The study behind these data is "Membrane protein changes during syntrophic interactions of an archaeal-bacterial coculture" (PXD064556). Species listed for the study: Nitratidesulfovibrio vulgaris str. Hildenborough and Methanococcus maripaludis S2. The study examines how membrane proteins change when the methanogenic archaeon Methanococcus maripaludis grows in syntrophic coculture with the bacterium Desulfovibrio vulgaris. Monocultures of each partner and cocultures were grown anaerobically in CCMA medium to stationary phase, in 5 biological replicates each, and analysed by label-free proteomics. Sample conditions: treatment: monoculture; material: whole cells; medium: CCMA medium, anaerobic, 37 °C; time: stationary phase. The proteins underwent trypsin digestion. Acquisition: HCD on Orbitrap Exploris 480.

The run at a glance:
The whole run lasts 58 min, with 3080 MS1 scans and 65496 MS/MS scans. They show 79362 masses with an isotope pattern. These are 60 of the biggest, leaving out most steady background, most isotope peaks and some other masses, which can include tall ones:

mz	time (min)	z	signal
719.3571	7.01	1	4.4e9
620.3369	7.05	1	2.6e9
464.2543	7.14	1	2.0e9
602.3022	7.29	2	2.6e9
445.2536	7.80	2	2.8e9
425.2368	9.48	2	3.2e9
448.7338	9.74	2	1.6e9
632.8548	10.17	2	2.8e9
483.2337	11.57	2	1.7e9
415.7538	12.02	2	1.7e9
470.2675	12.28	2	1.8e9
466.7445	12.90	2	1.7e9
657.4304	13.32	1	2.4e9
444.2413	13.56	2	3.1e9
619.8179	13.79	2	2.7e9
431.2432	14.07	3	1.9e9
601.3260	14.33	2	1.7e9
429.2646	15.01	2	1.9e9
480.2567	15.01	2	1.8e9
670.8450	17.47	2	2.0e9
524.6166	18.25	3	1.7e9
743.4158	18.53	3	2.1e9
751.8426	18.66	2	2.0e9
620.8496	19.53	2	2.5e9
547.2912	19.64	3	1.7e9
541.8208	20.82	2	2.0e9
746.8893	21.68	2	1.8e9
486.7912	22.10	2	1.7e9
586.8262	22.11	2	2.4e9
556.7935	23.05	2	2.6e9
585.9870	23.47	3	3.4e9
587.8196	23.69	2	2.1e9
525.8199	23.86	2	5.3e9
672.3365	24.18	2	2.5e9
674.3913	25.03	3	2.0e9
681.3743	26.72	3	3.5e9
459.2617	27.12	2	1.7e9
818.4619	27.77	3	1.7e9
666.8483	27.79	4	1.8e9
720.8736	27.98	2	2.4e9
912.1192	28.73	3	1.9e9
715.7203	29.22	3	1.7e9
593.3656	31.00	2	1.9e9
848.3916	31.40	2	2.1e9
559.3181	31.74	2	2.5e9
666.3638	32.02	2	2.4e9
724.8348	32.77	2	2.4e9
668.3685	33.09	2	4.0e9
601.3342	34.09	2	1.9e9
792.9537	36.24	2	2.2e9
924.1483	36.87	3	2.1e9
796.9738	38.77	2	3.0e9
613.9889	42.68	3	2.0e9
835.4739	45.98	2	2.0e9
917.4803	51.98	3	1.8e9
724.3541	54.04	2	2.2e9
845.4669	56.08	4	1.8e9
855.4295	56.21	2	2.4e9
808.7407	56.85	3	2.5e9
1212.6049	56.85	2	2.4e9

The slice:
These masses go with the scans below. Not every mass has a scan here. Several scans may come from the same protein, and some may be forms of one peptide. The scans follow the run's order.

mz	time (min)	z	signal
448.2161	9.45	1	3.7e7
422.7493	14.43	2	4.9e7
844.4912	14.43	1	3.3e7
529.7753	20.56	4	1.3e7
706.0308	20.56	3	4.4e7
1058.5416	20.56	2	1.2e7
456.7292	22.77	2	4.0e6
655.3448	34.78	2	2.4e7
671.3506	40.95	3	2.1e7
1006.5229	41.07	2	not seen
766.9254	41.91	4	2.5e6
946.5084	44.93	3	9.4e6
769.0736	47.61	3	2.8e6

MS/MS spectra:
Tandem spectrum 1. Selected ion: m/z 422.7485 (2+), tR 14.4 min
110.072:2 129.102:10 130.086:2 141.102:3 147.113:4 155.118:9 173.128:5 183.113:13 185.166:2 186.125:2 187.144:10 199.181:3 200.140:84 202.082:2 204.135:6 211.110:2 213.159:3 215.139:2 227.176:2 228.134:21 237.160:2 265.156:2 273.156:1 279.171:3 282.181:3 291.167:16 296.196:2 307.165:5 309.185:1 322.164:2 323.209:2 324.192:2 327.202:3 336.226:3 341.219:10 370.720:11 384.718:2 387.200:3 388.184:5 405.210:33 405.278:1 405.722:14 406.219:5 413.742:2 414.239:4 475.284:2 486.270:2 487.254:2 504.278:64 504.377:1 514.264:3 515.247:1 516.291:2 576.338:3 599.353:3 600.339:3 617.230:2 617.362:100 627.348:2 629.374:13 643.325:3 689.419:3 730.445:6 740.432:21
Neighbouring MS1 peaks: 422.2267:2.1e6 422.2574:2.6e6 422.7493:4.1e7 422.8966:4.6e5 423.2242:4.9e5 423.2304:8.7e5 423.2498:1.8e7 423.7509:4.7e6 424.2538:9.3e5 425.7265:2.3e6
Ions assigned: {"147.11": "y1 +K", "204.14": "y2 +G", "291.17": "y3 +S", "405.21": "y4 +N", "504.28": "y5 +V", "617.36": "y6 +L", "309.19": "y6(2+)", "730.45": "y7 +L", "228.13": "b2 +NL", "341.22": "b3 +L", "129.10": "y1-18", "130.09": "y1-17", "186.13": "y2-18", "273.16": "y3-18", "387.20": "y4-18", "388.18": "y4-17", "486.27": "y5-18", "487.25": "y5-17", "599.35": "y6-18", "600.34": "y6-17", "211.11": "b2-17", "323.21": "b3-18", "324.19": "b3-17", "200.14": "a2", "413.74": "precursor-18(2+)", "414.24": "precursor-17(2+)", "185.17": "internal-LV-28", "199.18": "internal-LL-28", "202.08": "internal-NS", "213.16": "internal-LV", "227.18": "internal-LL", "327.20": "internal-LVN"}
Proposed sequence: NLLVNSGK
Reliability: confident

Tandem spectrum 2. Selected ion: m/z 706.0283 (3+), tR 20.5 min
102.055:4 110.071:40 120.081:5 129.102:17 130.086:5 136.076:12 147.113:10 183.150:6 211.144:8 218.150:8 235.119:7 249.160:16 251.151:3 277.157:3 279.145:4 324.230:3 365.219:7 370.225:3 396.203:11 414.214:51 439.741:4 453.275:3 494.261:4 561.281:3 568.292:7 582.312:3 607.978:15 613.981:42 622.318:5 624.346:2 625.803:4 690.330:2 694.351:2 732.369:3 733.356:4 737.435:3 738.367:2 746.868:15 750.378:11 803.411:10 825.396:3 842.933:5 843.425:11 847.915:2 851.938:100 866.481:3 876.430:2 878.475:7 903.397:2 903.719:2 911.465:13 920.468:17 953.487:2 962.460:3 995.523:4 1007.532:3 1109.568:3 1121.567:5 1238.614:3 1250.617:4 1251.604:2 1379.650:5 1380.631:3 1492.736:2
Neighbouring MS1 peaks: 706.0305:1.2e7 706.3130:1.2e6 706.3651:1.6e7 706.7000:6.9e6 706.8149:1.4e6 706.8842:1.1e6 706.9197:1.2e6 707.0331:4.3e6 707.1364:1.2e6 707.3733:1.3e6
Ions assigned: {"147.11": "y1 +K", "218.15": "y2 +A", "365.22": "y3 +F", "494.26": "y4 +E", "622.32": "y5 +Q", "750.38": "y6 +Q", "878.48": "y7 +K", "439.74": "y7(2+)", "1007.53": "y8 +E", "1121.57": "y9 +N", "561.28": "y9(2+)", "1250.62": "y10 +E", "625.80": "y10(2+)", "1379.65": "y11 +E", "690.33": "y11(2+)", "1492.74": "y12 +L", "746.87": "y12(2+)", "803.41": "y13(2+) +L", "851.94": "y14(2+) +P", "568.29": "y14(3+)", "920.47": "y15(2+) +H", "613.98": "y15(3+)", "277.16": "b2 +YI", "414.21": "b3 +H", "624.35": "b5 +PL", "737.44": "b6 +L", "866.48": "b7 +E", "995.52": "b8 +E", "1109.57": "b9 +N", "1238.61": "b10 +E", "876.43": "b14(2+)", "129.10": "y1-18", "130.09": "y1-17", "732.37": "y6-18", "733.36": "y6-17", "842.93": "y14-18(2+)", "843.43": "y14-17(2+)", "911.47": "y15-18(2+)", "396.20": "b3-18", "249.16": "a2", "183.15": "internal-PL-28", "211.14": "internal-PL", "235.12": "internal-HP", "251.15": "internal-IH", "324.23": "internal-PLL", "453.28": "internal-PLLE", "582.31": "internal-PLLEE", "102.06": "imm E", "110.07": "imm H", "120.08": "imm F", "136.08": "imm Y"}
Proposed sequence: YIHPLLEENEKQQEFAK
Reliability: confident

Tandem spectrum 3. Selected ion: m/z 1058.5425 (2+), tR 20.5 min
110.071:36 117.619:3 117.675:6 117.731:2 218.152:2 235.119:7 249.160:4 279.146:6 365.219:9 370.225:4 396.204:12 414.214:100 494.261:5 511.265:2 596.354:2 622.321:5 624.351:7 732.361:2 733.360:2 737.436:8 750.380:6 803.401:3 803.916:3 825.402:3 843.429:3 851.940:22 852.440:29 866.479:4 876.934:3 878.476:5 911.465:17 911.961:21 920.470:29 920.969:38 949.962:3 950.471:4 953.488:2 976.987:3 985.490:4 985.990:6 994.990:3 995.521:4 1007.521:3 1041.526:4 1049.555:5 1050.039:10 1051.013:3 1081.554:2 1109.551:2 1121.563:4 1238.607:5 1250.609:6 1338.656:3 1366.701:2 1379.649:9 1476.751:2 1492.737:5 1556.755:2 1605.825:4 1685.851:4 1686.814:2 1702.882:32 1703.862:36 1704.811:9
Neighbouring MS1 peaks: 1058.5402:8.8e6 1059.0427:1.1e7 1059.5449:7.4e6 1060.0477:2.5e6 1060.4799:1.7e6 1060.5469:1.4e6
The same neutral mass as scan 2, in a different charge state and at about the same time. Recurring here: that scan's y8, y9, y10, y11, y12, y13(2+), y14(2+) and y15(2+).
Ions assigned: {"218.15": "y2 +AK", "365.22": "y3 +F", "494.26": "y4 +E", "622.32": "y5 +Q", "750.38": "y6 +Q", "878.48": "y7 +K", "1007.52": "y8 +E", "1121.56": "y9 +N", "1250.61": "y10 +E", "1379.65": "y11 +E", "1492.74": "y12 +L", "1605.83": "y13 +L", "803.40": "y13(2+)", "1702.88": "y14 +P", "851.94": "y14(2+)", "920.47": "y15(2+) +H", "414.21": "b3 +YIH", "511.27": "b4 +P", "624.35": "b5 +L", "737.44": "b6 +L", "866.48": "b7 +E", "995.52": "b8 +E", "1109.55": "b9 +N", "1238.61": "b10 +E", "1366.70": "b11 +K", "949.96": "b15(2+)", "985.49": "b16(2+) +A", "732.36": "y6-18", "733.36": "y6-17", "1685.85": "y14-17", "843.43": "y14-17(2+)", "911.47": "y15-18(2+)", "911.96": "y15-17(2+)", "396.20": "b3-18", "1476.75": "b12-18", "976.99": "b16-17(2+)", "249.16": "a2", "596.35": "a5", "1050.04": "precursor-17(2+)", "235.12": "internal-HP", "110.07": "imm H", "852.44": "y14(2+)+i", "920.97": "y15(2+)+i", "950.47": "b15(2+)+i", "985.99": "b16(2+)+i"}
Proposed sequence: YIHPLLEENEKQQEFAK
Reliability: confident

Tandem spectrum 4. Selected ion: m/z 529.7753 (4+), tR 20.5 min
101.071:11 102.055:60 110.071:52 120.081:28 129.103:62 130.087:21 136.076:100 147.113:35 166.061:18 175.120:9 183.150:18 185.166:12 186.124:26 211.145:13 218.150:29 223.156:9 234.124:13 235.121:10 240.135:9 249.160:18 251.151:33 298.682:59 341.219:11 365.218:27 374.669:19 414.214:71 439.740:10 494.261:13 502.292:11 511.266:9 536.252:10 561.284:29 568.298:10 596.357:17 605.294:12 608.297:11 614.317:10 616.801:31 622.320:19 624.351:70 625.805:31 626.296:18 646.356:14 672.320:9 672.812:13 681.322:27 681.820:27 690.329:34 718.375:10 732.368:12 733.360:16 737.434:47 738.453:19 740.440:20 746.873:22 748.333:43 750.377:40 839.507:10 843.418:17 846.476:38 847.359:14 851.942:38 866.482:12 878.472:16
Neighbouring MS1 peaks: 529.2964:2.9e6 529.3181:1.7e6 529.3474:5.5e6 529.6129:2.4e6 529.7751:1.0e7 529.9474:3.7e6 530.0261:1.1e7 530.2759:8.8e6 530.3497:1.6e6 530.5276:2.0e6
Same neutral mass as scan 3, in a different charge state and at about the same time. Shared peaks include that scan's b7, y2, y3, y4, y5, y6, y7 and y14(2+).
Ions assigned: {"147.11": "y1 +K", "218.15": "y2 +A", "365.22": "y3 +F", "494.26": "y4 +E", "622.32": "y5 +Q", "750.38": "y6 +Q", "878.47": "y7 +K", "439.74": "y7(2+)", "561.28": "y9(2+) +NE", "625.81": "y10(2+) +E", "690.33": "y11(2+) +E", "746.87": "y12(2+) +L", "851.94": "y14(2+) +PL", "568.30": "y14(3+)", "414.21": "b3 +YIH", "511.27": "b4 +P", "624.35": "b5 +L", "737.43": "b6 +L", "866.48": "b7 +E", "129.10": "y1-18", "130.09": "y1-17", "605.29": "y5-17", "732.37": "y6-18", "616.80": "y10-18(2+)", "681.32": "y11-18(2+)", "681.82": "y11-17(2+)", "843.42": "y14-17(2+)", "249.16": "a2", "596.36": "a5", "183.15": "internal-PL-28", "211.15": "internal-PL", "223.16": "internal-IH-28", "235.12": "internal-HP", "251.15": "internal-IH", "101.07": "imm Q", "102.06": "imm E", "110.07": "imm H", "120.08": "imm F", "136.08": "imm Y"}
Proposed sequence: YIHPLLEENEKQQEFAK
Reliability: confident

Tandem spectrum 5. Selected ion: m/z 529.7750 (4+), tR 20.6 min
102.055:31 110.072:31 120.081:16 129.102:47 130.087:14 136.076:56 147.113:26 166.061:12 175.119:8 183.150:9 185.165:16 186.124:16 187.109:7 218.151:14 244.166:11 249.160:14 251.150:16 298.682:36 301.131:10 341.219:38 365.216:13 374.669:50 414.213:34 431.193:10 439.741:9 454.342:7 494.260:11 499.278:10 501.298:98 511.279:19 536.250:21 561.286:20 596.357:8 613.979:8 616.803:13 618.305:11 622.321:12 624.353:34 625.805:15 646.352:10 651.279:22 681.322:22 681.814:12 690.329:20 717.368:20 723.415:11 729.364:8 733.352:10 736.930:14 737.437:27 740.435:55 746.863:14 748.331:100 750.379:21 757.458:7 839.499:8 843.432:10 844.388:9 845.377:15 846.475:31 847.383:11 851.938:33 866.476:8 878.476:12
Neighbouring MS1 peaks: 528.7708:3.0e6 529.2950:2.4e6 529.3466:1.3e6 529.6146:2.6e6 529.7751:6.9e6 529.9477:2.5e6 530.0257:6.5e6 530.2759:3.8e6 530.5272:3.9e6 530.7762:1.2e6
Same neutral mass as scan 3, in a different charge state and at about the same time. Shared peaks include scan 3's b7, y2, y3, y4, y5, y6, y7 and y14(2+).
Ions assigned: {"147.11": "y1 +K", "218.15": "y2 +A", "365.22": "y3 +F", "494.26": "y4 +E", "622.32": "y5 +Q", "750.38": "y6 +Q", "878.48": "y7 +K", "439.74": "y7(2+)", "561.29": "y9(2+) +NE", "625.81": "y10(2+) +E", "690.33": "y11(2+) +E", "746.86": "y12(2+) +L", "851.94": "y14(2+) +PL", "613.98": "y15(3+) +H", "414.21": "b3 +YIH", "624.35": "b5 +PL", "737.44": "b6 +L", "866.48": "b7 +E", "129.10": "y1-18", "130.09": "y1-17", "733.35": "y6-17", "616.80": "y10-18(2+)", "681.32": "y11-18(2+)", "681.81": "y11-17(2+)", "843.43": "y14-17(2+)", "249.16": "a2", "596.36": "a5", "102.06": "imm E", "110.07": "imm H", "120.08": "imm F", "136.08": "imm Y"}
Proposed sequence: YIHPLLEENEKQQEFAK
Reliability: confident

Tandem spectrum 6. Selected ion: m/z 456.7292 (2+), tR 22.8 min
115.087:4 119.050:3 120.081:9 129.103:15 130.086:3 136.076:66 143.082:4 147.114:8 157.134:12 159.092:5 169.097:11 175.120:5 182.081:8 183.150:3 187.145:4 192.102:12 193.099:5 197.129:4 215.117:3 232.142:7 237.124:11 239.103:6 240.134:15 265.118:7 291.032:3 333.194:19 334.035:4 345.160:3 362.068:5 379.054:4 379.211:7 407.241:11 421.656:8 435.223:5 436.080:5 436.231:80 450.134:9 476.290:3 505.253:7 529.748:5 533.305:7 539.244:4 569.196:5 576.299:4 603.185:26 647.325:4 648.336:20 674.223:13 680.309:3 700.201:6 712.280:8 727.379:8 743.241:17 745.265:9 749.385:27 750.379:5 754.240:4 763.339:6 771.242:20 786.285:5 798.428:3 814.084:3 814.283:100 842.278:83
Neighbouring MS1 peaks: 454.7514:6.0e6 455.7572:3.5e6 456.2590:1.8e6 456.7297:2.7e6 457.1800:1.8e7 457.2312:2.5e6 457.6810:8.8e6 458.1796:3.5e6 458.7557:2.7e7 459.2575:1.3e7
Ions assigned: {"147.11": "y1 +K", "333.19": "y2 +W", "533.31": "y4 +SI", "648.34": "y5 +D", "749.39": "y6 +T", "265.12": "b2 +YT", "129.10": "y1-18", "130.09": "y1-17", "237.12": "a2", "136.08": "imm Y", "159.09": "imm W"}
Proposed sequence: YTDSIWK
Reliability: confident

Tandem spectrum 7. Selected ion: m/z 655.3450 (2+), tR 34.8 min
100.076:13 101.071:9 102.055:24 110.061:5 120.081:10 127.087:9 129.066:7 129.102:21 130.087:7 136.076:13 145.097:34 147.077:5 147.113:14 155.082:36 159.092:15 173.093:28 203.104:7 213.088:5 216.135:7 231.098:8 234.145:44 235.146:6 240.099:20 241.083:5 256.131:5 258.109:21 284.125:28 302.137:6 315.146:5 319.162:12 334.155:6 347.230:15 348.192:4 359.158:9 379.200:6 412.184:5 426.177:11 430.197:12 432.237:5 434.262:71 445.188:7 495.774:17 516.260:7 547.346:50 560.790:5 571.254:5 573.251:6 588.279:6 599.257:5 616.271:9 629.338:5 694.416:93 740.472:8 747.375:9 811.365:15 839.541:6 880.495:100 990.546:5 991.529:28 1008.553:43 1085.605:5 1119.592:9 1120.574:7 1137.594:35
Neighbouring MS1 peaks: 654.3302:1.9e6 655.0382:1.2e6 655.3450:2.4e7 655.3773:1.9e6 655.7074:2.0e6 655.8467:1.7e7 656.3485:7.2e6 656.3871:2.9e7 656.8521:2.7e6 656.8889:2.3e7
Ions assigned: {"147.11": "y1 +K", "234.15": "y2 +S", "347.23": "y3 +I", "434.26": "y4 +S", "547.35": "y5 +L", "694.42": "y6 +F", "880.50": "y7 +W", "1008.55": "y8 +Q", "1137.59": "y9 +E", "173.09": "b2 +AT", "302.14": "b3 +E", "430.20": "b4 +Q", "616.27": "b5 +W", "129.10": "y1-18", "130.09": "y1-17", "216.14": "y2-18", "432.24": "y7-17(2+)", "990.55": "y8-18", "991.53": "y8-17", "495.77": "y8-18(2+)", "1119.59": "y9-18", "1120.57": "y9-17", "560.79": "y9-17(2+)", "155.08": "b2-18", "284.13": "b3-18", "412.18": "b4-18", "145.10": "a2", "588.28": "a5", "203.10": "internal-TE-28", "213.09": "internal-TE-18", "231.10": "internal-TE", "240.10": "internal-EQ-18", "258.11": "internal-EQ", "315.15": "internal-QW", "334.16": "internal-WF", "348.19": "internal-FLS", "359.16": "internal-TEQ", "101.07": "imm Q", "102.06": "imm E", "120.08": "imm F", "159.09": "imm W", "235.15": "y2+i"}
Proposed sequence: ATEQWFLSISK
Reliability: confident

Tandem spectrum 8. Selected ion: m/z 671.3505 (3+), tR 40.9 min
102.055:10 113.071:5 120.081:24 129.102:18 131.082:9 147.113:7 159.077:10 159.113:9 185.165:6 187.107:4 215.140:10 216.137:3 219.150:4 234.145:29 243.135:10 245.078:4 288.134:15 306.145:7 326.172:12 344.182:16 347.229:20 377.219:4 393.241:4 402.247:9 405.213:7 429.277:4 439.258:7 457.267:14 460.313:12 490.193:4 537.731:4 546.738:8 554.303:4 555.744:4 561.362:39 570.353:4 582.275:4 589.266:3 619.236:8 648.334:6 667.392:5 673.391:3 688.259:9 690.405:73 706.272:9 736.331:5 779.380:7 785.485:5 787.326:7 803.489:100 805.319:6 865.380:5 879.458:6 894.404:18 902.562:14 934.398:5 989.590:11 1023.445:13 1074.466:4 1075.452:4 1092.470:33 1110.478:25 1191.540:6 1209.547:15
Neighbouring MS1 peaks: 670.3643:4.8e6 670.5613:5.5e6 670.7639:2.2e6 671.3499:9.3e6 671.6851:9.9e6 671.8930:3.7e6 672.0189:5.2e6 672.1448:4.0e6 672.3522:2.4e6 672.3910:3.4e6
Ions assigned: {"147.11": "y1 +K", "234.15": "y2 +S", "347.23": "y3 +I", "460.31": "y4 +L", "561.36": "y5 +T", "690.41": "y6 +E", "803.49": "y7 +I", "402.25": "y7(2+)", "902.56": "y8 +V", "989.59": "y9 +S", "159.08": "b2 +GT", "306.15": "b3 +F", "405.21": "b4 +V", "648.33": "b6 +KD", "779.38": "b7 +M", "894.40": "b8 +D", "1023.45": "b9 +E", "1110.48": "b10 +S", "555.74": "b10(2+)", "1209.55": "b11 +V", "129.10": "y1-18", "216.14": "y2-18", "785.49": "y7-18", "393.24": "y7-18(2+)", "288.13": "b3-18", "1092.47": "b10-18", "546.74": "b10-18(2+)", "1191.54": "b11-18", "131.08": "a2", "377.22": "a4", "159.11": "internal-SV-28", "187.11": "internal-SV", "215.14": "internal-TL", "243.14": "internal-IE", "245.08": "internal-DE", "326.17": "internal-IET-18", "344.18": "internal-IET", "457.27": "internal-IETL", "102.06": "imm E", "120.08": "imm F"}
Proposed sequence: GTFVKDMDESVIETLISK
Reliability: possible
Alternative assignments: GTFVKDMDESVIETLLSK, possible

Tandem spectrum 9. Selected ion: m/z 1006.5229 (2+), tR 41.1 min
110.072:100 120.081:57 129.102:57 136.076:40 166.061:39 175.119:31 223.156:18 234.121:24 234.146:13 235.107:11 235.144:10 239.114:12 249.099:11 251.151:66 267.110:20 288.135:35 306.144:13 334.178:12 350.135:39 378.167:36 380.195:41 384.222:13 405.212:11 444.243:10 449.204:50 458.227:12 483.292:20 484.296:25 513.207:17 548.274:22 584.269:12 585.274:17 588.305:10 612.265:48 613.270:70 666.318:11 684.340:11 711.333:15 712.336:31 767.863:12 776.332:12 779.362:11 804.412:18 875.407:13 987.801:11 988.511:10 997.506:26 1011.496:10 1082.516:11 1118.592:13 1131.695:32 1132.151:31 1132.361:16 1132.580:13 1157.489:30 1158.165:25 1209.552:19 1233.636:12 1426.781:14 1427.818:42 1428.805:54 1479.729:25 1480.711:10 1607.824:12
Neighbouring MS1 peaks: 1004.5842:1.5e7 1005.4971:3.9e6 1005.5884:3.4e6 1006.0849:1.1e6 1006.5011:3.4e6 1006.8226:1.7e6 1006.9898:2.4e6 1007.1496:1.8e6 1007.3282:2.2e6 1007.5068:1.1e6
Ions assigned: {"234.15": "y2 +SK", "1233.64": "y11", "1479.73": "y13 +DM", "1607.82": "y14 +K", "804.41": "y14(2+)", "306.14": "b3 +GTF", "405.21": "b4 +V", "779.36": "b7 +KDM", "1209.55": "b11", "129.10": "y1-18", "288.14": "b3-18", "767.86": "b14-18(2+)", "997.51": "precursor-18(2+)", "120.08": "imm F"}
Proposed sequence: GTFVKDMDESVIETLISK
Reliability: possible
Alternative assignments: GTFVKDMDESVIETLLSK, possible

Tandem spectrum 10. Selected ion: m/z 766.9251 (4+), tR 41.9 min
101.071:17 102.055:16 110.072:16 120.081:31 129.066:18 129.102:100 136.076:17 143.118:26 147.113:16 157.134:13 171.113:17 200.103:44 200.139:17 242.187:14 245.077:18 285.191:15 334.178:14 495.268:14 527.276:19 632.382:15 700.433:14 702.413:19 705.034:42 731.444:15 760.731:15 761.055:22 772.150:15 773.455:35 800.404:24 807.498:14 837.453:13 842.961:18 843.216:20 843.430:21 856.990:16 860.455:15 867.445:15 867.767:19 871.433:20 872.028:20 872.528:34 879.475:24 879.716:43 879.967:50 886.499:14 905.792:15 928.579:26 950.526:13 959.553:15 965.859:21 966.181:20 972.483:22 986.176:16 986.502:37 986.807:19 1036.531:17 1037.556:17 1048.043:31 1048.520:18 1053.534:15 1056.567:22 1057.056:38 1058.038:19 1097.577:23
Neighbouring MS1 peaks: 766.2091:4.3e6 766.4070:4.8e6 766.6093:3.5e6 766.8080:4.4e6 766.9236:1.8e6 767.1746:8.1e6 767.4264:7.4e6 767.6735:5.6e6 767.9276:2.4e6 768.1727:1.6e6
Ions assigned: {"147.11": "y1 +K", "632.38": "y6", "731.44": "y7 +V", "700.43": "y13(2+)", "807.50": "y15(2+) +TL", "872.03": "y16(2+) +E", "928.58": "y17(2+) +I", "129.10": "y1-18", "102.06": "imm E", "120.08": "imm F"}
Proposed sequence: GTFVKDMDESVIETLISKNLLVNSGKVK
Reliability: possible
Alternative assignments: GTFVKDMDESVIETLLSKNLLVNSGKVK, possible
Probable co-eluting peptide: AVYVKFEISQELEEKTAEVVANAEKIK, 4+, precursor 767.17. Ions: b2 171.11, b3 334.18, y6 702.41, y7 773.46, b7 837.45, y8 872.53

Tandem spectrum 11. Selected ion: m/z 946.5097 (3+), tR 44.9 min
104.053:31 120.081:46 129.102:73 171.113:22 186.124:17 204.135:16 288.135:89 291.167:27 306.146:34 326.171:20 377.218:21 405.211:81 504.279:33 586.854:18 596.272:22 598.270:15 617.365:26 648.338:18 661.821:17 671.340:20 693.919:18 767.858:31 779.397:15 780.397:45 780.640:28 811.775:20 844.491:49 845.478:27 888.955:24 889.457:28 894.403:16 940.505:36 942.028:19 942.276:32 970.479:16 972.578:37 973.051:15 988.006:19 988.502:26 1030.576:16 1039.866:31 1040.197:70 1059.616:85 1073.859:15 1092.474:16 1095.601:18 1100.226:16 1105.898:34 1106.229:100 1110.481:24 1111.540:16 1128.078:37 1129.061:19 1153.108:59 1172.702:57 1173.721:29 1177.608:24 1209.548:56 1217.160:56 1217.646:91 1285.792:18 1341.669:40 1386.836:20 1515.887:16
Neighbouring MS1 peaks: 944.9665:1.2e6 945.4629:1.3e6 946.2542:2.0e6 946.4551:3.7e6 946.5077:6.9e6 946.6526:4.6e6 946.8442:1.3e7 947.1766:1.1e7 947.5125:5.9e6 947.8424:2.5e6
Ions assigned: {"204.14": "y2 +GK", "291.17": "y3 +S", "504.28": "y5 +VN", "617.37": "y6 +L", "844.49": "y8 +NL", "972.58": "y9 +K", "1059.62": "y10 +S", "1172.70": "y11 +I", "586.85": "y11(2+)", "1285.79": "y12 +L", "1386.84": "y13 +T", "693.92": "y13(2+)", "1515.89": "y14 +E", "1095.60": "y20(2+)", "1153.11": "y21(2+) +D", "306.15": "b3 +GTF", "405.21": "b4 +V", "648.34": "b6 +KD", "894.40": "b8 +MD", "1110.48": "b10 +ES", "1209.55": "b11 +V", "661.82": "b12(2+) +I", "1217.16": "b22(2+)", "129.10": "y1-18", "186.12": "y2-18", "288.14": "b3-18", "1092.47": "b10-18", "596.27": "b11-18(2+)", "767.86": "b14-18(2+)", "988.50": "b18-18(2+)", "377.22": "a4", "940.51": "precursor-18(3+)", "104.05": "imm M", "120.08": "imm F"}
Proposed sequence: GTFVKDMDESVIETLISKNLLVNSGK
Reliability: possible
Alternative assignments: GTFVKDMDESVIETLLSKNLLVNSGK, possible

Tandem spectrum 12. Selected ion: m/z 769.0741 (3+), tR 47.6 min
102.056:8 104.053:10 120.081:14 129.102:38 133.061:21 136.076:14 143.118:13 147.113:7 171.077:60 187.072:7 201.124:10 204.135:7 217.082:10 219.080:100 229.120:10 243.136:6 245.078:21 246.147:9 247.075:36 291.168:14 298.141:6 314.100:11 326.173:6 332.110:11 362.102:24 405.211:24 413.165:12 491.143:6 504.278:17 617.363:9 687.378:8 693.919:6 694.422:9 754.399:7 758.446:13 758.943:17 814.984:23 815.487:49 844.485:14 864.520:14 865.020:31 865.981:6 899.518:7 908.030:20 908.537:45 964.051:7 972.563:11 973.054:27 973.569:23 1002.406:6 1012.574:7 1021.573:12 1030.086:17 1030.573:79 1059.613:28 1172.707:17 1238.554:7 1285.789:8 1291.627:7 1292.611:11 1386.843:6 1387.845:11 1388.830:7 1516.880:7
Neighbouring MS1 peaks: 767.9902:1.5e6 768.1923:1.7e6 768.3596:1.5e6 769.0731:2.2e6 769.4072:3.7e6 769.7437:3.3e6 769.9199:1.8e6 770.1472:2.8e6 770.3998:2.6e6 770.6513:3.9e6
Ions assigned: {"147.11": "y1 +K", "204.14": "y2 +G", "291.17": "y3 +S", "405.21": "y4 +N", "504.28": "y5 +V", "617.36": "y6 +L", "844.49": "y8 +NL", "1059.61": "y10 +SK", "1172.71": "y11 +I", "1285.79": "y12 +L", "1386.84": "y13 +T", "693.92": "y13(2+)", "758.45": "y14(2+) +E", "814.98": "y15(2+) +I", "864.52": "y16(2+) +V", "908.03": "y17(2+) +S", "972.56": "y18(2+) +E", "1030.09": "y19(2+) +D", "247.08": "b2 +DM", "362.10": "b3 +D", "491.14": "b4 +E", "129.10": "y1-18", "899.52": "y17-17(2+)", "964.05": "y18-17(2+)", "1021.57": "y19-17(2+)", "1002.41": "b9-18", "219.08": "a2", "201.12": "internal-IS", "217.08": "internal-ES", "243.14": "internal-IE", "245.08": "internal-DE", "314.10": "internal-DES-18", "332.11": "internal-DES", "102.06": "imm E", "104.05": "imm M", "694.42": "y13(2+)+i", "758.94": "y14(2+)+i"}
Proposed sequence: DMDESVIETLISKNLLVNSGK
Reliability: possible
Alternative assignments: DMDESVIETLLSKNLLVNSGK, possible

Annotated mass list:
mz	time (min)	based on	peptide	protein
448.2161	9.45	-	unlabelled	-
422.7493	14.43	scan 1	NLLVNSGK	ileS
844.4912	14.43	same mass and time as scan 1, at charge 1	NLLVNSGK	ileS
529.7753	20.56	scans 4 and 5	YIHPLLEENEKQQEFAK	ileS
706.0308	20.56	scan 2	YIHPLLEENEKQQEFAK	ileS
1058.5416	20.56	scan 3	YIHPLLEENEKQQEFAK	ileS
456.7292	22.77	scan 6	YTDSIWK	ileS
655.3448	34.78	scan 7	ATEQWFLSISK	ileS
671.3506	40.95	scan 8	GTFVKDMDESVIETLISK (I or L uncertain)	ileS
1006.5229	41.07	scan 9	GTFVKDMDESVIETLISK (I or L uncertain)	ileS
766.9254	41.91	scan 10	GTFVKDMDESVIETLISKNLLVNSGKVK (I or L uncertain)	ileS
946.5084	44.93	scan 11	GTFVKDMDESVIETLISKNLLVNSGK (I or L uncertain)	ileS
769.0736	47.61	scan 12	DMDESVIETLISKNLLVNSGK (I or L uncertain)	ileS

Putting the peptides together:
- Scans 1, 2, 3, 4, 5, 6, 7, 8, 9, 10, 11 and 12: 8 peptides of Isoleucine--tRNA ligase (ileS, Q6LX78). These scans cover residues 296-312, 365-399 and 416-426 of its 1034 residues.